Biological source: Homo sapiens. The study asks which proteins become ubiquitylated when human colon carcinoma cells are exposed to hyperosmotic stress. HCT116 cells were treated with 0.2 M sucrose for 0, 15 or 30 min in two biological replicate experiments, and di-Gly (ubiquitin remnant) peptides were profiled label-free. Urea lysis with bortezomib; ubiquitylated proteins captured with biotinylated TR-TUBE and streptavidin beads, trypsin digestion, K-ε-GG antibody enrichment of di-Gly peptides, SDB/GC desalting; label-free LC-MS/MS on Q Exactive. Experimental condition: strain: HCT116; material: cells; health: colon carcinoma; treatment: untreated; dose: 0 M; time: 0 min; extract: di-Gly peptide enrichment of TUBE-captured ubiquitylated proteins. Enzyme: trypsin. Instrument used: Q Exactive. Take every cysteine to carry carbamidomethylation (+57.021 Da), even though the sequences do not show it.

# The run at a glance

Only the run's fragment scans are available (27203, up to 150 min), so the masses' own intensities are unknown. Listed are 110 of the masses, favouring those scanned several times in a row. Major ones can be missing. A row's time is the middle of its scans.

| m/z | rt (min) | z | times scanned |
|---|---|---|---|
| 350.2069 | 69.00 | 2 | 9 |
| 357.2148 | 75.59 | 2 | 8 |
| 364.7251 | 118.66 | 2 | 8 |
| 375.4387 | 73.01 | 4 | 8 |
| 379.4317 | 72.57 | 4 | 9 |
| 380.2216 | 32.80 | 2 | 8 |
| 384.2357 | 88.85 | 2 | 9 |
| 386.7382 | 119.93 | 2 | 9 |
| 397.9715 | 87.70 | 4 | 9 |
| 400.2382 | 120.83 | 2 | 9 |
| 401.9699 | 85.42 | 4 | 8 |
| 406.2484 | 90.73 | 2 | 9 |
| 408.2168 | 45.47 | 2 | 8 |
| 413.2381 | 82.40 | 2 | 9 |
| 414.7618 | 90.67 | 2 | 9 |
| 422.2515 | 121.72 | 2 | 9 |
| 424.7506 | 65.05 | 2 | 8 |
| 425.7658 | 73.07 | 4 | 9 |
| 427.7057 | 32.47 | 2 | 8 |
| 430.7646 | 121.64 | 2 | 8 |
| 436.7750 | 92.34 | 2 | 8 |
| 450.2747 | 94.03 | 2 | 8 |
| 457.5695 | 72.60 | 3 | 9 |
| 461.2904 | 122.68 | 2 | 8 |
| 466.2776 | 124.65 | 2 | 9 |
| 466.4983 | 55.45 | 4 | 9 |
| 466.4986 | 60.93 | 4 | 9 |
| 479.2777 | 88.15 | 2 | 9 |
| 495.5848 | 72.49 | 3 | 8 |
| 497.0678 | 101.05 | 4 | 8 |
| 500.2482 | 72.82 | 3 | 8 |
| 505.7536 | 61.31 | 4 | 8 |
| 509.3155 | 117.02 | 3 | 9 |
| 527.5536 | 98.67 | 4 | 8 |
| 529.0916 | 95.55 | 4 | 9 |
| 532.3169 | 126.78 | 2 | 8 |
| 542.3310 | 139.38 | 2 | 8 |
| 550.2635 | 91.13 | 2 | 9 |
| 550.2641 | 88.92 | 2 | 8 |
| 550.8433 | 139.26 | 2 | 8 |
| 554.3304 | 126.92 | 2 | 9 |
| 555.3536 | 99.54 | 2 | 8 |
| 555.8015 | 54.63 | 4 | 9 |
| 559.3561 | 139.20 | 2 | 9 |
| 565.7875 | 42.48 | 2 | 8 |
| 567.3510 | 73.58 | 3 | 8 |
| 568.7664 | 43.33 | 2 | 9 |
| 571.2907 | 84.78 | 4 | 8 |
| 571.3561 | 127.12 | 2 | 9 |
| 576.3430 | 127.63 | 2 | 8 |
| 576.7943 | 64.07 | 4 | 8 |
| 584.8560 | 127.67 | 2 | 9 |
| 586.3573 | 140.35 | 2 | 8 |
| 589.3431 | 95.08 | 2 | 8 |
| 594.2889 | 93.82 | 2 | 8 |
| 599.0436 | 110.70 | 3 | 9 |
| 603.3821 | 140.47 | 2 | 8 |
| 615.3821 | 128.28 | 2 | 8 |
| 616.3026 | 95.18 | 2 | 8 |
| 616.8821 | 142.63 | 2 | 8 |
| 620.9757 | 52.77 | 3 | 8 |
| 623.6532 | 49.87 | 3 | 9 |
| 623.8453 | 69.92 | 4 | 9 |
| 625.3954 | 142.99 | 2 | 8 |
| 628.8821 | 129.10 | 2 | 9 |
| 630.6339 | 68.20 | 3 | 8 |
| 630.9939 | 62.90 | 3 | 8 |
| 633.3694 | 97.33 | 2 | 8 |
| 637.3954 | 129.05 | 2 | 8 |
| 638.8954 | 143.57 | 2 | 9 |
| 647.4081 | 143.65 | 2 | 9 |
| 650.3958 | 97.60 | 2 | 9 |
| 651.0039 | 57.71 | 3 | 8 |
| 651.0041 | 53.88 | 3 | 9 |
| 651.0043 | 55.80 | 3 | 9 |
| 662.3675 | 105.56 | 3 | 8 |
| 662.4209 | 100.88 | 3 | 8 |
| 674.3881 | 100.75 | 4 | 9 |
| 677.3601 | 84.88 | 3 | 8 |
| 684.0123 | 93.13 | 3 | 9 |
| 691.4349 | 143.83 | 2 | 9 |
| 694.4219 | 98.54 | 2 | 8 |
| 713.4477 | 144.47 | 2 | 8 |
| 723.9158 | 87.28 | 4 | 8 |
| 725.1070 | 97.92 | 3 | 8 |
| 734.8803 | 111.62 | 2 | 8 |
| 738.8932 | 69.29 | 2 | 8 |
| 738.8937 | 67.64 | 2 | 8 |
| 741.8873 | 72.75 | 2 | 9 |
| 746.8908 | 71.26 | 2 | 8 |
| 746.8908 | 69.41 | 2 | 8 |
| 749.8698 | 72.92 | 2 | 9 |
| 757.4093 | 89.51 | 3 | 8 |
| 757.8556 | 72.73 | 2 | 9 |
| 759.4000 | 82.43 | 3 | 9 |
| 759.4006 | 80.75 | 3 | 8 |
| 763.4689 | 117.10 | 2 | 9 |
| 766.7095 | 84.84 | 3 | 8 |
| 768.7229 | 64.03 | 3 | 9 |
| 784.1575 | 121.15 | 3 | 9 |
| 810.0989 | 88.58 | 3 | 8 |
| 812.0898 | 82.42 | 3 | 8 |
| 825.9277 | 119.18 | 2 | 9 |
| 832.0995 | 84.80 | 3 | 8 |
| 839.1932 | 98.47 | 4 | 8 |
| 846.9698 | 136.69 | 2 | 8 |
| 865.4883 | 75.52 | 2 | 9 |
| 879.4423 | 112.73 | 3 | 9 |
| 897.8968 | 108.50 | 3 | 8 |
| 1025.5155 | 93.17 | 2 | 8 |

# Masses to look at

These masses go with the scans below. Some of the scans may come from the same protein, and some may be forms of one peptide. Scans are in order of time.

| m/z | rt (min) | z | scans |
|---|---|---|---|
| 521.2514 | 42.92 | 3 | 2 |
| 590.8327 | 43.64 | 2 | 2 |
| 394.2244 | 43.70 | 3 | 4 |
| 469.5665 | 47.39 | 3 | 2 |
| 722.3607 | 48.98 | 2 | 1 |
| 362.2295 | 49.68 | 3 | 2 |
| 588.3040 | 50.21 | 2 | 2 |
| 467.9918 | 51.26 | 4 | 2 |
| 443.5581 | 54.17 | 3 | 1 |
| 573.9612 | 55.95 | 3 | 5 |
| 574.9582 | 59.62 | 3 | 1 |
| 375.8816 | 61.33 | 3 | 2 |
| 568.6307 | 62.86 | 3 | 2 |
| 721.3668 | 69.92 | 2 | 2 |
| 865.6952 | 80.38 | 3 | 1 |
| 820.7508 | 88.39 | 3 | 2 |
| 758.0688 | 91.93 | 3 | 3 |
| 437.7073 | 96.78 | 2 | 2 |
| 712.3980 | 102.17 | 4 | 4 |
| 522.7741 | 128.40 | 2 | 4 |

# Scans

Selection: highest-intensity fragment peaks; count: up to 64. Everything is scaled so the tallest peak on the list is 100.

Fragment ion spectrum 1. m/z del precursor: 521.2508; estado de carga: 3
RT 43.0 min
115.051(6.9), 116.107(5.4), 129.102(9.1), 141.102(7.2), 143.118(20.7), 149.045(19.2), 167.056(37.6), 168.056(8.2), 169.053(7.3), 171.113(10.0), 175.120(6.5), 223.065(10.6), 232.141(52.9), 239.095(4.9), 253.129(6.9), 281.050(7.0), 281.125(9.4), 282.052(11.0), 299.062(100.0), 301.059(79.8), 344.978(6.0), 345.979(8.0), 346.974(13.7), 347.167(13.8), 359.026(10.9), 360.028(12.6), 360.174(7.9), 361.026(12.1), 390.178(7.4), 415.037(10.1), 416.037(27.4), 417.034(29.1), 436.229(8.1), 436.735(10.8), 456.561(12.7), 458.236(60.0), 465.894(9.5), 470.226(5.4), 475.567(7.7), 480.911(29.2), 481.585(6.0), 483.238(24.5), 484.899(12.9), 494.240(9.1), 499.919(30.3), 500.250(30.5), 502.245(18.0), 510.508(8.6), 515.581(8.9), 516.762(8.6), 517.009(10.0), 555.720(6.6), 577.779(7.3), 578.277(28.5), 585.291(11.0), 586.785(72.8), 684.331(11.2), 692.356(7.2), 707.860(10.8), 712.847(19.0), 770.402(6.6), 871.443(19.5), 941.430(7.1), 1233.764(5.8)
Rank 1: M[Oxidation]K[GG]QEPVRTDDGR (0.99)
From: Rho-related GTP-binding protein RhoB (RHOB, P62745)
Fragment ions:
115.051(6.9) <n/a>, 116.107(5.4) <n/a>, 129.102(9.1) <n/a>, 141.102(7.2) <n/a>, 143.118(20.7) <n/a>, 149.045(19.2) <n/a>, 167.056(37.6) <n/a>, 168.056(8.2) <n/a>, 169.053(7.3) <n/a>, 171.113(10.0) <n/a>, 175.120(6.5) <y1>, 223.065(10.6) <n/a>, 232.141(52.9) <y2>, 239.095(4.9) <n/a>, 253.129(6.9) <n/a>, 281.050(7.0) <n/a>, 281.125(9.4) <n/a>, 282.052(11.0) <n/a>, 299.062(100.0) <n/a>, 301.059(79.8) <n/a>, 344.978(6.0) <n/a>, 345.979(8.0) <n/a>, 346.974(13.7) <n/a>, 347.167(13.8) <y3>, 359.026(10.9) <n/a>, 360.028(12.6) <n/a>, 360.174(7.9) <y6^2>, 361.026(12.1) <n/a>, 390.178(7.4) <b2>, 415.037(10.1) <n/a>, 416.037(27.4) <n/a>, 417.034(29.1) <n/a>, 436.229(8.1) <n/a>, 436.735(10.8) <n/a>, 456.561(12.7) <n/a>, 458.236(60.0) <y8^2>, 465.894(9.5) <n/a>, 470.226(5.4) <n/a>, 475.567(7.7) <n/a>, 480.911(29.2) <n/a>, 481.585(6.0) <n/a>, 483.238(24.5) <n/a>, 484.899(12.9) <n/a>, 494.240(9.1) <n/a>, 499.919(30.3) <parent-64^3>, 500.250(30.5) <b7^2>, 502.245(18.0) <n/a>, 510.508(8.6) <n/a>, 515.581(8.9) <parent-17^3>, 516.762(8.6) <n/a>, 517.009(10.0) <n/a>, 555.720(6.6) <n/a>, 577.779(7.3) <y10-18^2>, 578.277(28.5) <y10-17^2>, 585.291(11.0) <n/a>, 586.785(72.8) <y10^2>, 684.331(11.2) <int PVRTDD>, 692.356(7.2) <n/a>, 707.860(10.8) <y11^2>, 712.847(19.0) <n/a>, 770.402(6.6) <n/a>, 871.443(19.5) <n/a>, 941.430(7.1) <n/a>, 1233.764(5.8) <n/a>

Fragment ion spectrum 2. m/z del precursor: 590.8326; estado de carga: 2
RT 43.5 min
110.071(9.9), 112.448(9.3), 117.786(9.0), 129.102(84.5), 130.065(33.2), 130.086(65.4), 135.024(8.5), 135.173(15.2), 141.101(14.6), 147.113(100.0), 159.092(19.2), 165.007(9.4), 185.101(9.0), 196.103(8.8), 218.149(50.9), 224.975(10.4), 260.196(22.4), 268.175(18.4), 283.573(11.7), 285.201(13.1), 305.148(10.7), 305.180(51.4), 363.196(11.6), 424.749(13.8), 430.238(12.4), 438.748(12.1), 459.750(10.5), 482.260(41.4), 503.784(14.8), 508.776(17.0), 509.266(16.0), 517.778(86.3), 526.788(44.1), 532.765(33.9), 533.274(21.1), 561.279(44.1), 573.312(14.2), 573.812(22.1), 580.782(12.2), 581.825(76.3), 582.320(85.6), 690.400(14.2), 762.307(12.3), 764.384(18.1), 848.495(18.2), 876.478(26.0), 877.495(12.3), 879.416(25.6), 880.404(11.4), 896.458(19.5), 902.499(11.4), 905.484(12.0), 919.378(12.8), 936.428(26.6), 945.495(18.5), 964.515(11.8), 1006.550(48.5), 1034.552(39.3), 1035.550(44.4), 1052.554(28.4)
Rank 1: KRKYNWSAK (0.99)
From: Large ribosomal subunit protein eL37 (RPL37, P61927)
Fragment ions:
110.071(9.9) <n/a>, 112.448(9.3) <n/a>, 117.786(9.0) <n/a>, 129.102(84.5) <y1-18>, 130.065(33.2) <n/a>, 130.086(65.4) <y1-17>, 135.024(8.5) <n/a>, 135.173(15.2) <n/a>, 141.101(14.6) <n/a>, 147.113(100.0) <y1>, 159.092(19.2) <imm. W>, 165.007(9.4) <n/a>, 185.101(9.0) <n/a>, 196.103(8.8) <n/a>, 218.149(50.9) <y2>, 224.975(10.4) <n/a>, 260.196(22.4) <n/a>, 268.175(18.4) <b2-17>, 283.573(11.7) <n/a>, 285.201(13.1) <b2>, 305.148(10.7) <n/a>, 305.180(51.4) <y3>, 363.196(11.6) <n/a>, 424.749(13.8) <n/a>, 430.238(12.4) <b6-17^2>, 438.748(12.1) <b6^2>, 459.750(10.5) <n/a>, 482.260(41.4) <b7^2>, 503.784(14.8) <n/a>, 508.776(17.0) <b8-18^2>, 509.266(16.0) <b8-17^2>, 517.778(86.3) <b8^2>, 526.788(44.1) <y8^2>, 532.765(33.9) <n/a>, 533.274(21.1) <n/a>, 561.279(44.1) <n/a>, 573.312(14.2) <n/a>, 573.812(22.1) <n/a>, 580.782(12.2) <n/a>, 581.825(76.3) <parent-18^2>, 582.320(85.6) <parent-17^2>, 690.400(14.2) <b5>, 762.307(12.3) <n/a>, 764.384(18.1) <n/a>, 848.495(18.2) <n/a>, 876.478(26.0) <b6>, 877.495(12.3) <n/a>, 879.416(25.6) <n/a>, 880.404(11.4) <n/a>, 896.458(19.5) <y7>, 902.499(11.4) <n/a>, 905.484(12.0) <n/a>, 919.378(12.8) <n/a>, 936.428(26.6) <n/a>, 945.495(18.5) <b7-18>, 964.515(11.8) <n/a>, 1006.550(48.5) <a8>, 1034.552(39.3) <b8>, 1035.550(44.4) <y8-17>, 1052.554(28.4) <y8>

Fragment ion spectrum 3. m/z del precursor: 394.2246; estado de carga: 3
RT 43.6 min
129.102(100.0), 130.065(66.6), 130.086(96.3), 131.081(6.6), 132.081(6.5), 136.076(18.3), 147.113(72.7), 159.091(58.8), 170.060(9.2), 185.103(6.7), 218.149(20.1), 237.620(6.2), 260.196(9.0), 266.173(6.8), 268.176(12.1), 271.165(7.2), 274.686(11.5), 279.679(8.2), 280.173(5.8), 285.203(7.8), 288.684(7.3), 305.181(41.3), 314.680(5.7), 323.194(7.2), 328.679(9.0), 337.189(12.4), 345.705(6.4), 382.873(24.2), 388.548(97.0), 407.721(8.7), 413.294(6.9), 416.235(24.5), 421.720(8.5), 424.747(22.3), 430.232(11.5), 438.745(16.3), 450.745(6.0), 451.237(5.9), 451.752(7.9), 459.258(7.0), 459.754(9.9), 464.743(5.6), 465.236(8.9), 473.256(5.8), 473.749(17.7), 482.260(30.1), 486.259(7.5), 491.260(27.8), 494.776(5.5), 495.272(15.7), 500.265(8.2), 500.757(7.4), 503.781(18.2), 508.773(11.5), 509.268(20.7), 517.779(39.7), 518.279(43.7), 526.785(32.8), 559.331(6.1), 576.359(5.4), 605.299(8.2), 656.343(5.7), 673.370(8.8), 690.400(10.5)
Same neutral mass as scan 2, in a different charge state and at about the same time. Recurring here: scan 2's b5, b6^2, b7^2, b8^2, y1, y2, y3 and y8^2.
Rank 1: KRKYNWSAK (0.99)
From: Large ribosomal subunit protein eL37 (RPL37, P61927)
Fragment ions:
129.102(100.0) <y1-18>, 130.065(66.6) <n/a>, 130.086(96.3) <y1-17>, 131.081(6.6) <n/a>, 132.081(6.5) <n/a>, 136.076(18.3) <imm. Y>, 147.113(72.7) <y1>, 159.091(58.8) <imm. W>, 170.060(9.2) <n/a>, 185.103(6.7) <n/a>, 218.149(20.1) <y2>, 237.620(6.2) <y4-17^2>, 260.196(9.0) <n/a>, 266.173(6.8) <n/a>, 268.176(12.1) <b2-17>, 271.165(7.2) <n/a>, 274.686(11.5) <n/a>, 279.679(8.2) <b4-18^2>, 280.173(5.8) <b4-17^2>, 285.203(7.8) <b2>, 288.684(7.3) <b4^2>, 305.181(41.3) <y3>, 314.680(5.7) <n/a>, 323.194(7.2) <n/a>, 328.679(9.0) <n/a>, 337.189(12.4) <b5-17^2>, 345.705(6.4) <b5^2>, 382.873(24.2) <n/a>, 388.548(97.0) <parent-17^3>, 407.721(8.7) <n/a>, 413.294(6.9) <b3>, 416.235(24.5) <n/a>, 421.720(8.5) <n/a>, 424.747(22.3) <n/a>, 430.232(11.5) <b6-17^2>, 438.745(16.3) <b6^2>, 450.745(6.0) <n/a>, 451.237(5.9) <n/a>, 451.752(7.9) <n/a>, 459.258(7.0) <n/a>, 459.754(9.9) <n/a>, 464.743(5.6) <n/a>, 465.236(8.9) <n/a>, 473.256(5.8) <n/a>, 473.749(17.7) <b7-17^2>, 482.260(30.1) <b7^2>, 486.259(7.5) <n/a>, 491.260(27.8) <y4>, 494.776(5.5) <n/a>, 495.272(15.7) <n/a>, 500.265(8.2) <n/a>, 500.757(7.4) <n/a>, 503.781(18.2) <n/a>, 508.773(11.5) <b8-18^2>, 509.268(20.7) <b8-17^2>, 517.779(39.7) <b8^2>, 518.279(43.7) <b8^2 M+1>, 526.785(32.8) <y8^2>, 559.331(6.1) <b4-17>, 576.359(5.4) <b4>, 605.299(8.2) <y5>, 656.343(5.7) <n/a>, 673.370(8.8) <b5-17>, 690.400(10.5) <b5>

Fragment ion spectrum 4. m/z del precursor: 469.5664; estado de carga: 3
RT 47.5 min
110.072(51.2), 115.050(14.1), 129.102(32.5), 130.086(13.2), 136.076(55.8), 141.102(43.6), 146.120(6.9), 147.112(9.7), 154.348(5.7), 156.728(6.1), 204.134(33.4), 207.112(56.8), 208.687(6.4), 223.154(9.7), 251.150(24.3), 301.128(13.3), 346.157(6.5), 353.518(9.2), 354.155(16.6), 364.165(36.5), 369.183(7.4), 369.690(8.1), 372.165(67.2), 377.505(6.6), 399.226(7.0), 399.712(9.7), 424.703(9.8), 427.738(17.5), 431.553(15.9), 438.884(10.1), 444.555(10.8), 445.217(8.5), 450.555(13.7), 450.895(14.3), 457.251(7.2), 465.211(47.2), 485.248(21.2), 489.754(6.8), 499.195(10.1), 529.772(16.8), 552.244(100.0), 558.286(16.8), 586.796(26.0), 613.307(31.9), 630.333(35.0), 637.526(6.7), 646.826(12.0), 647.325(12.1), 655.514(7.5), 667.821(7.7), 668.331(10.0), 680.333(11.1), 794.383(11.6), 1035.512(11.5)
Rank 1: AYHLQK[GG]STCGK (0.99)
From: Large ribosomal subunit protein eL37 (RPL37, P61927)
Fragment ions:
110.072(51.2) <imm. H>, 115.050(14.1) <n/a>, 129.102(32.5) <y1-18>, 130.086(13.2) <y1-17>, 136.076(55.8) <imm. Y>, 141.102(43.6) <n/a>, 146.120(6.9) <n/a>, 147.112(9.7) <y1>, 154.348(5.7) <n/a>, 156.728(6.1) <n/a>, 204.134(33.4) <y2>, 207.112(56.8) <a2>, 208.687(6.4) <n/a>, 223.154(9.7) <int HL-28>, 251.150(24.3) <int HL>, 301.128(13.3) <int YH>, 346.157(6.5) <n/a>, 353.518(9.2) <n/a>, 354.155(16.6) <b3-18>, 364.165(36.5) <y3>, 369.183(7.4) <n/a>, 369.690(8.1) <n/a>, 372.165(67.2) <b3>, 377.505(6.6) <n/a>, 399.226(7.0) <n/a>, 399.712(9.7) <n/a>, 424.703(9.8) <n/a>, 427.738(17.5) <n/a>, 431.553(15.9) <n/a>, 438.884(10.1) <n/a>, 444.555(10.8) <n/a>, 445.217(8.5) <n/a>, 450.555(13.7) <n/a>, 450.895(14.3) <n/a>, 457.251(7.2) <a4>, 465.211(47.2) <y4>, 485.248(21.2) <b4>, 489.754(6.8) <n/a>, 499.195(10.1) <n/a>, 529.772(16.8) <n/a>, 552.244(100.0) <y5>, 558.286(16.8) <n/a>, 586.796(26.0) <y9^2>, 613.307(31.9) <b5>, 630.333(35.0) <n/a>, 637.526(6.7) <n/a>, 646.826(12.0) <n/a>, 647.325(12.1) <n/a>, 655.514(7.5) <n/a>, 667.821(7.7) <n/a>, 668.331(10.0) <y10^2>, 680.333(11.1) <n/a>, 794.383(11.6) <y6>, 1035.512(11.5) <y8>

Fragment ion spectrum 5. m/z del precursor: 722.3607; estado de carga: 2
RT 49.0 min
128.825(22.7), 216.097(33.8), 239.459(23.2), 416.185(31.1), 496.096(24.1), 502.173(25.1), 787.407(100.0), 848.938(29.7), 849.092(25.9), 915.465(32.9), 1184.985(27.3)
Rank 1: NTAELQPESGK[GG]R (0.90)
From: Protein phosphatase 1G (PPM1G, O15355)
Fragment ions:
128.825(22.7) <n/a>, 216.097(33.8) <b2>, 239.459(23.2) <n/a>, 416.185(31.1) <b4>, 496.096(24.1) <n/a>, 502.173(25.1) <n/a>, 787.407(100.0) <y6>, 848.938(29.7) <n/a>, 849.092(25.9) <n/a>, 915.465(32.9) <y7>, 1184.985(27.3) <n/a>

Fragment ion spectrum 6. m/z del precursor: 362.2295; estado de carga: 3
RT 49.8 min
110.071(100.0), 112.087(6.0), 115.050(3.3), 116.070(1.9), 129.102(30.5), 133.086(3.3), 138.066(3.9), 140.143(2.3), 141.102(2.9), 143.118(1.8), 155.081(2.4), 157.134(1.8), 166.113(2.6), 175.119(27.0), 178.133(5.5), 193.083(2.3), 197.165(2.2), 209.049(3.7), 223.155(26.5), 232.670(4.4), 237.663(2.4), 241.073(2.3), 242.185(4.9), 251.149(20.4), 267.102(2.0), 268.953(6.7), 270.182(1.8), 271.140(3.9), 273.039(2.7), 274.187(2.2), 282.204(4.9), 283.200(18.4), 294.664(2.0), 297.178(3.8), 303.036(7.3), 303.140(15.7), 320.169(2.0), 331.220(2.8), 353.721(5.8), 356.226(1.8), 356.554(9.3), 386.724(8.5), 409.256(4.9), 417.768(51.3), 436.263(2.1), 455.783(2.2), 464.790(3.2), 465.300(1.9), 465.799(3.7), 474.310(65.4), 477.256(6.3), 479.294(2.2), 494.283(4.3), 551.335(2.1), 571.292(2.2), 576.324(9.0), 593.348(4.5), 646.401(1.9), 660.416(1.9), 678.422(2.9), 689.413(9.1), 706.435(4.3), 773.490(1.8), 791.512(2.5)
Rank 1: HLKIVYRR (0.99)
From: Large ribosomal subunit protein eL37 (RPL37, P61927)
Fragment ions:
110.071(100.0) <imm. H>, 112.087(6.0) <imm. R-17>, 115.050(3.3) <n/a>, 116.070(1.9) <n/a>, 129.102(30.5) <n/a>, 133.086(3.3) <n/a>, 138.066(3.9) <n/a>, 140.143(2.3) <n/a>, 141.102(2.9) <n/a>, 143.118(1.8) <n/a>, 155.081(2.4) <n/a>, 157.134(1.8) <n/a>, 166.113(2.6) <y2^2>, 175.119(27.0) <y1>, 178.133(5.5) <n/a>, 193.083(2.3) <n/a>, 197.165(2.2) <n/a>, 209.049(3.7) <n/a>, 223.155(26.5) <a2>, 232.670(4.4) <n/a>, 237.663(2.4) <b4-18^2>, 241.073(2.3) <n/a>, 242.185(4.9) <int LK>, 251.149(20.4) <b2>, 267.102(2.0) <n/a>, 268.953(6.7) <n/a>, 270.182(1.8) <n/a>, 271.140(3.9) <n/a>, 273.039(2.7) <n/a>, 274.187(2.2) <n/a>, 282.204(4.9) <n/a>, 283.200(18.4) <n/a>, 294.664(2.0) <n/a>, 297.178(3.8) <y4^2>, 303.036(7.3) <n/a>, 303.140(15.7) <n/a>, 320.169(2.0) <int YR>, 331.220(2.8) <y2>, 353.721(5.8) <y5^2>, 356.226(1.8) <parent-18^3>, 356.554(9.3) <parent-17^3>, 386.724(8.5) <n/a>, 409.256(4.9) <y6-17^2>, 417.768(51.3) <y6^2>, 436.263(2.1) <n/a>, 455.783(2.2) <b7^2>, 464.790(3.2) <n/a>, 465.300(1.9) <n/a>, 465.799(3.7) <y7-17^2>, 474.310(65.4) <y7^2>, 477.256(6.3) <y3-17>, 479.294(2.2) <n/a>, 494.283(4.3) <y3>, 551.335(2.1) <n/a>, 571.292(2.2) <n/a>, 576.324(9.0) <y4-17>, 593.348(4.5) <y4>, 646.401(1.9) <n/a>, 660.416(1.9) <n/a>, 678.422(2.9) <n/a>, 689.413(9.1) <y5-17>, 706.435(4.3) <y5>, 773.490(1.8) <n/a>, 791.512(2.5) <n/a>

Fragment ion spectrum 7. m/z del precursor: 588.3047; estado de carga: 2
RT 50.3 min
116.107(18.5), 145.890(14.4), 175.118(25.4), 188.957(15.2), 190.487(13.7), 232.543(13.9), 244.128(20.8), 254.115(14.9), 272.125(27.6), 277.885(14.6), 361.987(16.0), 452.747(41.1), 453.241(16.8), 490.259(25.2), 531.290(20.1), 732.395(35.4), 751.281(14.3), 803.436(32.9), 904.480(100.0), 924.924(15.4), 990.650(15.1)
Rank 1: DGVTAK[GG]DVTR (0.99)
From: S-adenosylmethionine decarboxylase proenzyme (AMD1, P17707)
Fragment ions:
116.107(18.5) <n/a>, 145.890(14.4) <n/a>, 175.118(25.4) <y1>, 188.957(15.2) <n/a>, 190.487(13.7) <n/a>, 232.543(13.9) <n/a>, 244.128(20.8) <a3>, 254.115(14.9) <b3-18>, 272.125(27.6) <b3>, 277.885(14.6) <n/a>, 361.987(16.0) <n/a>, 452.747(41.1) <y7^2>, 453.241(16.8) <n/a>, 490.259(25.2) <y4>, 531.290(20.1) <n/a>, 732.395(35.4) <y5>, 751.281(14.3) <n/a>, 803.436(32.9) <y6>, 904.480(100.0) <y7>, 924.924(15.4) <n/a>, 990.650(15.1) <n/a>

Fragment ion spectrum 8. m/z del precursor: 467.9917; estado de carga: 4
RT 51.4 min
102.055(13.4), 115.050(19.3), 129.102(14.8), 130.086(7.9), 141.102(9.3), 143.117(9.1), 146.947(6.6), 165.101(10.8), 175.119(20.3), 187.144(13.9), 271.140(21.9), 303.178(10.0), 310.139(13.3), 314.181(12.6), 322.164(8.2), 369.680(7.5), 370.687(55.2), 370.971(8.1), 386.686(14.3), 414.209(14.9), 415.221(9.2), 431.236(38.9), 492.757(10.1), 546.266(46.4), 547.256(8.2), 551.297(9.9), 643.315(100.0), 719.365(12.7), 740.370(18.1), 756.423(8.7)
Rank 1: unidentified

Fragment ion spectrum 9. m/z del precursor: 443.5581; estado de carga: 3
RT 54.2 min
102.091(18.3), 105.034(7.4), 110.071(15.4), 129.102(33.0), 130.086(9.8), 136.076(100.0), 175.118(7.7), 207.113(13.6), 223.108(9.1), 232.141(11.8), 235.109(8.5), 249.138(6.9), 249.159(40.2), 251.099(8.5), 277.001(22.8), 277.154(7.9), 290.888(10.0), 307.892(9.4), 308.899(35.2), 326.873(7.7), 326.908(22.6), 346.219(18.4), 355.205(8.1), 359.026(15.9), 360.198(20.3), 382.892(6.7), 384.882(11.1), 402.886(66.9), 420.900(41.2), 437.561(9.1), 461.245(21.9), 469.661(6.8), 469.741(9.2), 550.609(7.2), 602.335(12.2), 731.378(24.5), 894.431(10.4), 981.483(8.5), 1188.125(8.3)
Rank 1: LYASYEK[GG]QGR (0.99)
From: Ribonucleoside-diphosphate reductase large subunit (RRM1, P23921)
Fragment ions:
102.091(18.3) <n/a>, 105.034(7.4) <n/a>, 110.071(15.4) <n/a>, 129.102(33.0) <n/a>, 130.086(9.8) <n/a>, 136.076(100.0) <imm. Y>, 175.118(7.7) <y1>, 207.113(13.6) <n/a>, 223.108(9.1) <n/a>, 232.141(11.8) <y2>, 235.109(8.5) <n/a>, 249.138(6.9) <n/a>, 249.159(40.2) <a2>, 251.099(8.5) <n/a>, 277.001(22.8) <n/a>, 277.154(7.9) <b2>, 290.888(10.0) <n/a>, 307.892(9.4) <n/a>, 308.899(35.2) <n/a>, 326.873(7.7) <n/a>, 326.908(22.6) <n/a>, 346.219(18.4) <n/a>, 355.205(8.1) <n/a>, 359.026(15.9) <n/a>, 360.198(20.3) <y3>, 382.892(6.7) <n/a>, 384.882(11.1) <n/a>, 402.886(66.9) <n/a>, 420.900(41.2) <n/a>, 437.561(9.1) <n/a>, 461.245(21.9) <n/a>, 469.661(6.8) <n/a>, 469.741(9.2) <n/a>, 550.609(7.2) <n/a>, 602.335(12.2) <y4>, 731.378(24.5) <y5>, 894.431(10.4) <n/a>, 981.483(8.5) <y7>, 1188.125(8.3) <n/a>

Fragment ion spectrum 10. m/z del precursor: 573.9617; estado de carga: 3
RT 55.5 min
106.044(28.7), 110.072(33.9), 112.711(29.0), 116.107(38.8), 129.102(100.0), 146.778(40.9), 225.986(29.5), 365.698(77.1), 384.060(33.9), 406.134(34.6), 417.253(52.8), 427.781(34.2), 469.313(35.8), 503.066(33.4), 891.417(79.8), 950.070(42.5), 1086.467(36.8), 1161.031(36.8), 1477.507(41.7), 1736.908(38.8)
Rank 1: KGVAINM[Oxidation]VTEEDK[GG]R (0.90)
From: Eukaryotic initiation factor 4A-I (EIF4A1, P60842)
Fragment ions:
106.044(28.7) <n/a>, 110.072(33.9) <n/a>, 112.711(29.0) <n/a>, 116.107(38.8) <n/a>, 129.102(100.0) <n/a>, 146.778(40.9) <n/a>, 225.986(29.5) <n/a>, 365.698(77.1) <b7^2>, 384.060(33.9) <n/a>, 406.134(34.6) <n/a>, 417.253(52.8) <y2>, 427.781(34.2) <n/a>, 469.313(35.8) <b5>, 503.066(33.4) <n/a>, 891.417(79.8) <y6>, 950.070(42.5) <n/a>, 1086.467(36.8) <n/a>, 1161.031(36.8) <n/a>, 1477.507(41.7) <n/a>, 1736.908(38.8) <n/a>

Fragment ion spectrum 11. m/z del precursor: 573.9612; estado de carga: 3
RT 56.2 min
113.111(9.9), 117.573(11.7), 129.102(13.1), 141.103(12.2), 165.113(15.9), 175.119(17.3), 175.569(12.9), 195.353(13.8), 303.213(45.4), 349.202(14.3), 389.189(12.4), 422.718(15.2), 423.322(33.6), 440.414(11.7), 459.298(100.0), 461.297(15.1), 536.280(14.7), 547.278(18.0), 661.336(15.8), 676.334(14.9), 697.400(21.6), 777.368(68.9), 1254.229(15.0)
Rank 1: K[GG]GVAINM[Oxidation]VTEEDKR (0.99)
From: Eukaryotic initiation factor 4A-I (EIF4A1, P60842)
Fragment ions:
113.111(9.9) <n/a>, 117.573(11.7) <n/a>, 129.102(13.1) <n/a>, 141.103(12.2) <n/a>, 165.113(15.9) <n/a>, 175.119(17.3) <y1>, 175.569(12.9) <n/a>, 195.353(13.8) <n/a>, 303.213(45.4) <y2>, 349.202(14.3) <b6^2>, 389.189(12.4) <y6^2>, 422.718(15.2) <b7^2>, 423.322(33.6) <n/a>, 440.414(11.7) <n/a>, 459.298(100.0) <n/a>, 461.297(15.1) <n/a>, 536.280(14.7) <n/a>, 547.278(18.0) <y4>, 661.336(15.8) <y11^2>, 676.334(14.9) <y5>, 697.400(21.6) <b6>, 777.368(68.9) <y6>, 1254.229(15.0) <n/a>

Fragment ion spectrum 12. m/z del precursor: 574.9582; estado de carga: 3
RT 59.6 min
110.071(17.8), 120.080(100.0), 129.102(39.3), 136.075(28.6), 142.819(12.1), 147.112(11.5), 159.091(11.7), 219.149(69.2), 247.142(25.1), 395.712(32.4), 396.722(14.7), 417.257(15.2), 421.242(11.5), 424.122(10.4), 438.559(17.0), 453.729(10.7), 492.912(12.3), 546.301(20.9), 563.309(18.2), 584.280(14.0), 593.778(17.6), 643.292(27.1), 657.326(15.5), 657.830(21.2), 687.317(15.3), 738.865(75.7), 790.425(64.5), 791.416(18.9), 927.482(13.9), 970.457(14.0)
Rank 1: FVYKEEHPFEK[GG]R (0.99)
From: Gamma-aminobutyric acid receptor-associated protein (GABARAP, O95166)
Fragment ions:
110.071(17.8) <imm. H>, 120.080(100.0) <imm. F>, 129.102(39.3) <n/a>, 136.075(28.6) <imm. Y>, 142.819(12.1) <n/a>, 147.112(11.5) <n/a>, 159.091(11.7) <n/a>, 219.149(69.2) <a2>, 247.142(25.1) <b2>, 395.712(32.4) <y5^2>, 396.722(14.7) <n/a>, 417.257(15.2) <y2>, 421.242(11.5) <n/a>, 424.122(10.4) <n/a>, 438.559(17.0) <y9^3>, 453.729(10.7) <n/a>, 492.912(12.3) <y10^3>, 546.301(20.9) <y3>, 563.309(18.2) <n/a>, 584.280(14.0) <y8-18^2>, 593.778(17.6) <n/a>, 643.292(27.1) <n/a>, 657.326(15.5) <y9^2>, 657.830(21.2) <y9^2 M+1>, 687.317(15.3) <n/a>, 738.865(75.7) <y10^2>, 790.425(64.5) <y5>, 791.416(18.9) <n/a>, 927.482(13.9) <y6>, 970.457(14.0) <n/a>

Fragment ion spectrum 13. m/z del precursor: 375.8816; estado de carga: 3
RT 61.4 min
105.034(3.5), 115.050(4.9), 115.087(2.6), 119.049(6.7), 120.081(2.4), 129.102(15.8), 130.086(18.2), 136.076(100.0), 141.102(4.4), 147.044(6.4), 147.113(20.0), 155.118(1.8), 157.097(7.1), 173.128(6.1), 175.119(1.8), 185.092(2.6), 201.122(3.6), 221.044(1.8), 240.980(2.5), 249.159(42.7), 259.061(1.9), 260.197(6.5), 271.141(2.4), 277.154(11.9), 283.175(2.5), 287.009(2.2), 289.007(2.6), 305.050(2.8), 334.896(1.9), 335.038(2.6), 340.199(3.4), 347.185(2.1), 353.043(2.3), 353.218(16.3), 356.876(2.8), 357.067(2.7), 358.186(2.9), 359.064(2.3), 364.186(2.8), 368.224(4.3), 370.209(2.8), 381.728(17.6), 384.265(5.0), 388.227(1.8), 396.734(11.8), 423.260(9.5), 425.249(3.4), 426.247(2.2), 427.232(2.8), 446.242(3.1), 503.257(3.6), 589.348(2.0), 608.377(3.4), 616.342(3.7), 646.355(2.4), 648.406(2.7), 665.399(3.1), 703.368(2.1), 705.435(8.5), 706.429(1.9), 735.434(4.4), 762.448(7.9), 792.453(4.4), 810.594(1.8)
Rank 1: YLSPK[GG]YIK (0.99)
From: Eukaryotic initiation factor 4A-I (EIF4A1, P60842)
Fragment ions:
105.034(3.5) <n/a>, 115.050(4.9) <n/a>, 115.087(2.6) <n/a>, 119.049(6.7) <n/a>, 120.081(2.4) <n/a>, 129.102(15.8) <y1-18>, 130.086(18.2) <y1-17>, 136.076(100.0) <imm. Y>, 141.102(4.4) <n/a>, 147.044(6.4) <n/a>, 147.113(20.0) <y1>, 155.118(1.8) <n/a>, 157.097(7.1) <int SP-28>, 173.128(6.1) <int LS-28>, 175.119(1.8) <n/a>, 185.092(2.6) <int SP>, 201.122(3.6) <int LS>, 221.044(1.8) <n/a>, 240.980(2.5) <n/a>, 249.159(42.7) <a2>, 259.061(1.9) <n/a>, 260.197(6.5) <y2>, 271.141(2.4) <n/a>, 277.154(11.9) <b2>, 283.175(2.5) <n/a>, 287.009(2.2) <n/a>, 289.007(2.6) <n/a>, 305.050(2.8) <n/a>, 334.896(1.9) <n/a>, 335.038(2.6) <n/a>, 340.199(3.4) <int PK[GG]>, 347.185(2.1) <n/a>, 353.043(2.3) <n/a>, 353.218(16.3) <n/a>, 356.876(2.8) <n/a>, 357.067(2.7) <n/a>, 358.186(2.9) <n/a>, 359.064(2.3) <n/a>, 364.186(2.8) <b3>, 368.224(4.3) <n/a>, 370.209(2.8) <parent-17^3>, 381.728(17.6) <y5^2>, 384.265(5.0) <n/a>, 388.227(1.8) <n/a>, 396.734(11.8) <n/a>, 423.260(9.5) <y3>, 425.249(3.4) <y6^2>, 426.247(2.2) <n/a>, 427.232(2.8) <int SPK[GG]>, 446.242(3.1) <n/a>, 503.257(3.6) <int PK[GG]Y>, 589.348(2.0) <n/a>, 608.377(3.4) <n/a>, 616.342(3.7) <int PK[GG]YI>, 646.355(2.4) <n/a>, 648.406(2.7) <n/a>, 665.399(3.1) <y4>, 703.368(2.1) <b5>, 705.435(8.5) <n/a>, 706.429(1.9) <n/a>, 735.434(4.4) <n/a>, 762.448(7.9) <y5>, 792.453(4.4) <n/a>, 810.594(1.8) <n/a>

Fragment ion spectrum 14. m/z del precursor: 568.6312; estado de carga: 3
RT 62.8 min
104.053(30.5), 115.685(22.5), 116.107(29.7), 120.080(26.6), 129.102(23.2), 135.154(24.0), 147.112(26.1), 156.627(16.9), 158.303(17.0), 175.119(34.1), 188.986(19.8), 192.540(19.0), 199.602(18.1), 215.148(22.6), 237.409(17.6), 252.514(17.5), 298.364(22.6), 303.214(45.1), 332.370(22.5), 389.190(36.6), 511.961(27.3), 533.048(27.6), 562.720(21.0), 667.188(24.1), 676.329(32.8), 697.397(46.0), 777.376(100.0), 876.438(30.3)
Compared with scan 11, the neutral mass is about 15.99 Da lighter. Shared peaks include that scan's b6, y1, y2, y5, y6 and y6^2.
Rank 1: K[GG]GVAINMVTEEDKR (0.90)
From: Eukaryotic initiation factor 4A-I (EIF4A1, P60842)
Fragment ions:
104.053(30.5) <imm. M>, 115.685(22.5) <n/a>, 116.107(29.7) <n/a>, 120.080(26.6) <n/a>, 129.102(23.2) <n/a>, 135.154(24.0) <n/a>, 147.112(26.1) <n/a>, 156.627(16.9) <n/a>, 158.303(17.0) <n/a>, 175.119(34.1) <y1>, 188.986(19.8) <n/a>, 192.540(19.0) <n/a>, 199.602(18.1) <n/a>, 215.148(22.6) <a1>, 237.409(17.6) <n/a>, 252.514(17.5) <n/a>, 298.364(22.6) <n/a>, 303.214(45.1) <y2>, 332.370(22.5) <n/a>, 389.190(36.6) <y6^2>, 511.961(27.3) <n/a>, 533.048(27.6) <n/a>, 562.720(21.0) <n/a>, 667.188(24.1) <n/a>, 676.329(32.8) <y5>, 697.397(46.0) <b6>, 777.376(100.0) <y6>, 876.438(30.3) <y7>

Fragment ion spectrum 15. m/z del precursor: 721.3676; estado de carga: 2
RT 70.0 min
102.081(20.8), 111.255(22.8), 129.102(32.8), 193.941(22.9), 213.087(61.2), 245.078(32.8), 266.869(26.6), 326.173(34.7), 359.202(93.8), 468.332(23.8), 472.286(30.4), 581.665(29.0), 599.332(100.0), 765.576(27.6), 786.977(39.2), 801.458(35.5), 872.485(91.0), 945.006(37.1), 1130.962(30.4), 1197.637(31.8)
Rank 1: DEPDIASK[GG]IPSR (0.90)
From: Protein ITPRID2 (ITPRID2, P28290)
Fragment ions:
102.081(20.8) <n/a>, 111.255(22.8) <n/a>, 129.102(32.8) <n/a>, 193.941(22.9) <n/a>, 213.087(61.2) <int PD>, 245.078(32.8) <b2>, 266.869(26.6) <n/a>, 326.173(34.7) <int PDI>, 359.202(93.8) <y3>, 468.332(23.8) <n/a>, 472.286(30.4) <y4>, 581.665(29.0) <n/a>, 599.332(100.0) <y10^2>, 765.576(27.6) <n/a>, 786.977(39.2) <n/a>, 801.458(35.5) <y6>, 872.485(91.0) <y7>, 945.006(37.1) <n/a>, 1130.962(30.4) <n/a>, 1197.637(31.8) <y10>

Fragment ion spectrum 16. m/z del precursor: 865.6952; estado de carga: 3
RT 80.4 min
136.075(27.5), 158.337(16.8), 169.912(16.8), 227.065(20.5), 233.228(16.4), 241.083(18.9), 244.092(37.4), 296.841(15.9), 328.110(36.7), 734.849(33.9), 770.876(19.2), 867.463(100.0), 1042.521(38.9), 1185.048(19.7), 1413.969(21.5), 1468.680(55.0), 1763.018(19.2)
Rank 1: DQEEEM[Oxidation]DYAPDDVYDYK[GG]IAR (0.60)
From: RNA polymerase II-associated factor 1 homolog (PAF1, Q8N7H5), if the peptide is right
Fragment ions:
136.075(27.5) <imm. Y>, 158.337(16.8) <n/a>, 169.912(16.8) <n/a>, 227.065(20.5) <b2-17>, 233.228(16.4) <n/a>, 241.083(18.9) <n/a>, 244.092(37.4) <b2>, 296.841(15.9) <n/a>, 328.110(36.7) <n/a>, 734.849(33.9) <y11^2>, 770.876(19.2) <n/a>, 867.463(100.0) <n/a>, 1042.521(38.9) <y7>, 1185.048(19.7) <n/a>, 1413.969(21.5) <n/a>, 1468.680(55.0) <y11>, 1763.018(19.2) <n/a>

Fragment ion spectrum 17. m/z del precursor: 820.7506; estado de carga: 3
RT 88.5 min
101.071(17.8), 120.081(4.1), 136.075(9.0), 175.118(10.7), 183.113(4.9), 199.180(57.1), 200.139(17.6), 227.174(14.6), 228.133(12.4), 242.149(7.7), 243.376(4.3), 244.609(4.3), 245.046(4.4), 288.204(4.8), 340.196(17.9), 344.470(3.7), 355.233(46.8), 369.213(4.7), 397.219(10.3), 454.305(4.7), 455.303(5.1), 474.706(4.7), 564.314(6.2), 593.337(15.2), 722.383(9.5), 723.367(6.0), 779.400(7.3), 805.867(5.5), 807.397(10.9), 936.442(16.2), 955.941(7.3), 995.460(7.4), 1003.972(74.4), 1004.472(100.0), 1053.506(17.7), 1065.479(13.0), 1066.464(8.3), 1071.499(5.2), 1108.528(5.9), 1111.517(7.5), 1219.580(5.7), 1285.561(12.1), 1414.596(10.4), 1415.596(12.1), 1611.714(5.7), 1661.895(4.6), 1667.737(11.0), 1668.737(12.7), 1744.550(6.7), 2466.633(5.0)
Rank 1: LIQVPK[GG]GPVEGYEENEEFLR (0.99)
From: Multifunctional methyltransferase subunit TRM112-like protein (TRMT112, Q9UI30)
Fragment ions:
101.071(17.8) <imm. Q>, 120.081(4.1) <imm. F>, 136.075(9.0) <imm. Y>, 175.118(10.7) <y1>, 183.113(4.9) <n/a>, 199.180(57.1) <a2>, 200.139(17.6) <int QV-28>, 227.174(14.6) <b2>, 228.133(12.4) <int QV>, 242.149(7.7) <int IQ>, 243.376(4.3) <n/a>, 244.609(4.3) <n/a>, 245.046(4.4) <n/a>, 288.204(4.8) <y2>, 340.196(17.9) <int PK[GG]>, 344.470(3.7) <n/a>, 355.233(46.8) <b3>, 369.213(4.7) <n/a>, 397.219(10.3) <int PK[GG]G>, 454.305(4.7) <b4>, 455.303(5.1) <n/a>, 474.706(4.7) <n/a>, 564.314(6.2) <y4>, 593.337(15.2) <int PK[GG]GPV>, 722.383(9.5) <int PK[GG]GPVE>, 723.367(6.0) <n/a>, 779.400(7.3) <n/a>, 805.867(5.5) <y13^2>, 807.397(10.9) <y6>, 936.442(16.2) <y7>, 955.941(7.3) <n/a>, 995.460(7.4) <y16-17^2>, 1003.972(74.4) <y16^2>, 1004.472(100.0) <b17-18^2>, 1053.506(17.7) <y17^2>, 1065.479(13.0) <y8>, 1066.464(8.3) <n/a>, 1071.499(5.2) <n/a>, 1108.528(5.9) <y18-18^2>, 1111.517(7.5) <n/a>, 1219.580(5.7) <n/a>, 1285.561(12.1) <y10>, 1414.596(10.4) <y11>, 1415.596(12.1) <y11 M+1>, 1611.714(5.7) <n/a>, 1661.895(4.6) <n/a>, 1667.737(11.0) <y14>, 1668.737(12.7) <y14 M+1>, 1744.550(6.7) <n/a>, 2466.633(5.0) <n/a>

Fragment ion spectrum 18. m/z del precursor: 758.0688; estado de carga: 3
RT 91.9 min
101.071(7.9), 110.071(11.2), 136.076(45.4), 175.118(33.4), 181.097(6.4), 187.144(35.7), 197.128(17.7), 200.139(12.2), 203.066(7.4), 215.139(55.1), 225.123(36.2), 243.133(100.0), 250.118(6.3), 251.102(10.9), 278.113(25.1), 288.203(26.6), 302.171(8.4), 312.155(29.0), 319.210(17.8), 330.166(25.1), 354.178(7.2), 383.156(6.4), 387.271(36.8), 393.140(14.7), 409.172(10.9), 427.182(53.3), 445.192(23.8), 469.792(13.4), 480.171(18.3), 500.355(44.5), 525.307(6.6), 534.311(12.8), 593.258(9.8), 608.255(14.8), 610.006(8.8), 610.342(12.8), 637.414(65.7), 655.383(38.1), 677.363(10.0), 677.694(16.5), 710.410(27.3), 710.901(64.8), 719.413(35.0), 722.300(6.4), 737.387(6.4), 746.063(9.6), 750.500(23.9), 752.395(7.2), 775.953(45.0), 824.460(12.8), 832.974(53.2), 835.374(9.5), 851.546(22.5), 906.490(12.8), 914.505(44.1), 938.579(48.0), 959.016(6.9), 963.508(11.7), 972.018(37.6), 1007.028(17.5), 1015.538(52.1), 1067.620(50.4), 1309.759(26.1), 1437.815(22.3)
Rank 1: QIQK[GG]EIWRIQDVM[Oxidation]EGLR (0.45)
From: Pleckstrin homology domain-containing family A member 6 (PLEKHA6, Q9Y2H5), if the peptide is right
Fragment ions:
101.071(7.9) <a1>, 110.071(11.2) <n/a>, 136.076(45.4) <n/a>, 175.118(33.4) <y1>, 181.097(6.4) <n/a>, 187.144(35.7) <n/a>, 197.128(17.7) <n/a>, 200.139(12.2) <n/a>, 203.066(7.4) <n/a>, 215.139(55.1) <n/a>, 225.123(36.2) <b2-17>, 243.133(100.0) <n/a>, 250.118(6.3) <n/a>, 251.102(10.9) <n/a>, 278.113(25.1) <n/a>, 288.203(26.6) <y2>, 302.171(8.4) <n/a>, 312.155(29.0) <n/a>, 319.210(17.8) <n/a>, 330.166(25.1) <n/a>, 354.178(7.2) <n/a>, 383.156(6.4) <n/a>, 387.271(36.8) <n/a>, 393.140(14.7) <n/a>, 409.172(10.9) <n/a>, 427.182(53.3) <n/a>, 445.192(23.8) <n/a>, 469.792(13.4) <n/a>, 480.171(18.3) <n/a>, 500.355(44.5) <n/a>, 525.307(6.6) <n/a>, 534.311(12.8) <n/a>, 593.258(9.8) <n/a>, 608.255(14.8) <n/a>, 610.006(8.8) <n/a>, 610.342(12.8) <n/a>, 637.414(65.7) <n/a>, 655.383(38.1) <b9^2>, 677.363(10.0) <n/a>, 677.694(16.5) <y15^3>, 710.410(27.3) <b10-18^2>, 710.901(64.8) <b10-17^2>, 719.413(35.0) <b10^2>, 722.300(6.4) <n/a>, 737.387(6.4) <n/a>, 746.063(9.6) <n/a>, 750.500(23.9) <n/a>, 752.395(7.2) <parent-17^3>, 775.953(45.0) <n/a>, 824.460(12.8) <n/a>, 832.974(53.2) <n/a>, 835.374(9.5) <n/a>, 851.546(22.5) <n/a>, 906.490(12.8) <n/a>, 914.505(44.1) <n/a>, 938.579(48.0) <n/a>, 959.016(6.9) <n/a>, 963.508(11.7) <n/a>, 972.018(37.6) <n/a>, 1007.028(17.5) <y15-18^2>, 1015.538(52.1) <n/a>, 1067.620(50.4) <n/a>, 1309.759(26.1) <b9>, 1437.815(22.3) <b10>

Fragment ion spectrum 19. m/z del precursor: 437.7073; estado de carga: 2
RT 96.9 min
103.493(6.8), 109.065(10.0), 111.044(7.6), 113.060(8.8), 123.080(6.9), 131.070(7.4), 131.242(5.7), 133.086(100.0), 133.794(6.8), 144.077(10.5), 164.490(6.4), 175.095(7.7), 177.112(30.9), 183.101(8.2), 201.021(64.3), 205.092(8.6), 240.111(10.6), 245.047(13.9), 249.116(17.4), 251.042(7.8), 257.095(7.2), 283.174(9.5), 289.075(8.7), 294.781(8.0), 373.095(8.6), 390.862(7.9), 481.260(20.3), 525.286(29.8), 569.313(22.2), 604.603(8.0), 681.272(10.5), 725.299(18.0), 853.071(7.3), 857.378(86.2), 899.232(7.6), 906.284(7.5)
Rank 1: no reliable match

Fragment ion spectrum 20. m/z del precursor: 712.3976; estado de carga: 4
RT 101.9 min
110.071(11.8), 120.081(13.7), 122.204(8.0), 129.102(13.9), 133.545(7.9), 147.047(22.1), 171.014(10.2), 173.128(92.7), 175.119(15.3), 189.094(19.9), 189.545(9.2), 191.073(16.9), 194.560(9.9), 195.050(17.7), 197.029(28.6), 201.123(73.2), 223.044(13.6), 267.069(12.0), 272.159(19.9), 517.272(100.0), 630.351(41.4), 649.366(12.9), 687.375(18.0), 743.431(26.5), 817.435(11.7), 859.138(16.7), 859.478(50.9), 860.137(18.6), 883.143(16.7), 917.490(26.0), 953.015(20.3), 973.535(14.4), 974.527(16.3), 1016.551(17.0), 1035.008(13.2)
Rank 1: SLAPSIHGHDYVKKAILCLLLGGVER (0.90)
From: DNA replication licensing factor MCM3 (MCM3, P25205)
Fragment ions:
110.071(11.8) <imm. H>, 120.081(13.7) <n/a>, 122.204(8.0) <n/a>, 129.102(13.9) <n/a>, 133.545(7.9) <n/a>, 147.047(22.1) <n/a>, 171.014(10.2) <n/a>, 173.128(92.7) <a2>, 175.119(15.3) <y1>, 189.094(19.9) <n/a>, 189.545(9.2) <n/a>, 191.073(16.9) <n/a>, 194.560(9.9) <n/a>, 195.050(17.7) <n/a>, 197.029(28.6) <n/a>, 201.123(73.2) <b2>, 223.044(13.6) <n/a>, 267.069(12.0) <n/a>, 272.159(19.9) <b3>, 517.272(100.0) <y5>, 630.351(41.4) <y6>, 649.366(12.9) <n/a>, 687.375(18.0) <n/a>, 743.431(26.5) <y7>, 817.435(11.7) <n/a>, 859.138(16.7) <y23^3>, 859.478(50.9) <b16^2>, 860.137(18.6) <n/a>, 883.143(16.7) <n/a>, 917.490(26.0) <n/a>, 953.015(20.3) <n/a>, 973.535(14.4) <n/a>, 974.527(16.3) <n/a>, 1016.551(17.0) <y9>, 1035.008(13.2) <n/a>

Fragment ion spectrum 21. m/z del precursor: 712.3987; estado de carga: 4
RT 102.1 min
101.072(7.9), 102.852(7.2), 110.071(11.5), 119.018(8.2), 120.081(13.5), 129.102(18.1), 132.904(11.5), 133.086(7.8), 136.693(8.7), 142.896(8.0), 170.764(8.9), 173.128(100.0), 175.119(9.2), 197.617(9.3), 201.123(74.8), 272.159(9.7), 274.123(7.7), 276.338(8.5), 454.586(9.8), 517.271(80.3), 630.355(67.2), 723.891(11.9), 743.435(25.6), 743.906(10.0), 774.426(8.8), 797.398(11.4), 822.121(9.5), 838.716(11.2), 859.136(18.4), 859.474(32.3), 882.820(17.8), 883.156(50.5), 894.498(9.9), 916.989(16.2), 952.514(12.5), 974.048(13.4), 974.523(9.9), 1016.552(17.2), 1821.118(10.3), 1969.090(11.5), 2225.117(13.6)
Same precursor as scan 20 and at about the same time. Recurring here: that scan's b3, b16^2, y1, y5, y6, y7, y9 and y23^3.
Rank 1: SLAPSIHGHDYVKKAILCLLLGGVER (0.90)
From: DNA replication licensing factor MCM3 (MCM3, P25205)
Fragment ions:
101.072(7.9) <n/a>, 102.852(7.2) <n/a>, 110.071(11.5) <imm. H>, 119.018(8.2) <n/a>, 120.081(13.5) <n/a>, 129.102(18.1) <n/a>, 132.904(11.5) <n/a>, 133.086(7.8) <n/a>, 136.693(8.7) <n/a>, 142.896(8.0) <n/a>, 170.764(8.9) <n/a>, 173.128(100.0) <a2>, 175.119(9.2) <y1>, 197.617(9.3) <n/a>, 201.123(74.8) <b2>, 272.159(9.7) <b3>, 274.123(7.7) <int LC>, 276.338(8.5) <n/a>, 454.586(9.8) <n/a>, 517.271(80.3) <y5>, 630.355(67.2) <y6>, 723.891(11.9) <n/a>, 743.435(25.6) <y7>, 743.906(10.0) <n/a>, 774.426(8.8) <n/a>, 797.398(11.4) <n/a>, 822.121(9.5) <n/a>, 838.716(11.2) <n/a>, 859.136(18.4) <y23^3>, 859.474(32.3) <b16^2>, 882.820(17.8) <y24^3>, 883.156(50.5) <y24^3 M+1>, 894.498(9.9) <n/a>, 916.989(16.2) <n/a>, 952.514(12.5) <n/a>, 974.048(13.4) <y17^2>, 974.523(9.9) <n/a>, 1016.552(17.2) <y9>, 1821.118(10.3) <n/a>, 1969.090(11.5) <n/a>, 2225.117(13.6) <n/a>

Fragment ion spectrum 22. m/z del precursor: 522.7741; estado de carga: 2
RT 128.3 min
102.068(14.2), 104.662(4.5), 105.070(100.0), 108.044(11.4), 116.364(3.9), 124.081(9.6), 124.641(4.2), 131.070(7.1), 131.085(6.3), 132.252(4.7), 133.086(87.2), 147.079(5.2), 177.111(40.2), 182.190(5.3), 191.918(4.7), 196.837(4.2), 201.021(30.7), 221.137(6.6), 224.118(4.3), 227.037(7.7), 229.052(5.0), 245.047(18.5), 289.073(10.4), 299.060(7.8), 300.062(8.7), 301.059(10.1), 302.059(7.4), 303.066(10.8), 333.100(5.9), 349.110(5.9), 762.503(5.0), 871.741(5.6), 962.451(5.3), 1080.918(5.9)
Rank 1: unidentified

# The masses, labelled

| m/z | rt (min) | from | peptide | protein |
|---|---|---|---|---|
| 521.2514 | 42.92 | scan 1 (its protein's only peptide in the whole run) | M[Oxidation]K[GG]QEPVRTDDGR | RHOB (rests on one peptide) |
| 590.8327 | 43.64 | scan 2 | KRKYNWSAK | RPL37 |
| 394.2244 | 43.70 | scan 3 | KRKYNWSAK | RPL37 |
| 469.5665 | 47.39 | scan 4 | AYHLQK[GG]STCGK | RPL37 |
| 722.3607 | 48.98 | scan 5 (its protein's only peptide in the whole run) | NTAELQPESGK[GG]R | PPM1G (rests on one peptide) |
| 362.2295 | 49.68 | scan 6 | HLKIVYRR | RPL37 |
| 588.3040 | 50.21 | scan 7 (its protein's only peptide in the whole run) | DGVTAK[GG]DVTR | AMD1 (rests on one peptide) |
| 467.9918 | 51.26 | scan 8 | no label | - |
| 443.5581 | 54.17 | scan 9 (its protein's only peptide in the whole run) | LYASYEK[GG]QGR | RRM1 (rests on one peptide) |
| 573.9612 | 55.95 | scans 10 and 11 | K[GG]GVAINM[Oxidation]VTEEDKR | EIF4A1 |
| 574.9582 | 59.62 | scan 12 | FVYKEEHPFEK[GG]R | GABARAP |
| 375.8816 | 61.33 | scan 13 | YLSPK[GG]YIK | EIF4A1 |
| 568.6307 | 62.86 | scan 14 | K[GG]GVAINMVTEEDKR | EIF4A1 |
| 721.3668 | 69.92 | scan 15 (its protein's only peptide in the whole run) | DEPDIASK[GG]IPSR | ITPRID2 (rests on one peptide) |
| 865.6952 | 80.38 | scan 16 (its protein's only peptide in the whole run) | DQEEEM[Oxidation]DYAPDDVYDYK[GG]IAR (uncertain) | PAF1, if the peptide is right (rests on one peptide) |
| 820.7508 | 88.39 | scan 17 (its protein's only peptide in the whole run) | LIQVPK[GG]GPVEGYEENEEFLR | TRMT112 (rests on one peptide) |
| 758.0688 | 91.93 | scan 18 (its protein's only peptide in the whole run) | QIQK[GG]EIWRIQDVM[Oxidation]EGLR (only a guess) | PLEKHA6, if the peptide is right (rests on one peptide) |
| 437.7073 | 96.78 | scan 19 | no label | - |
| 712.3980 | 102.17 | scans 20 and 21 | SLAPSIHGHDYVKKAILCLLLGGVER | MCM3 |
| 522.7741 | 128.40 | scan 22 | no label | - |

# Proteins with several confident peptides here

- Scans 2, 3, 4 and 6: 3 peptides of Large ribosomal subunit protein eL37 (RPL37, P61927). These scans cover residues 26-36, 44-52 and 66-73 of its 97 residues.
- Scans 10, 11, 13 and 14: 2 peptides of Eukaryotic initiation factor 4A-I (EIF4A1, P60842). These scans cover residues 170-177 and 369-382 of its 406 residues.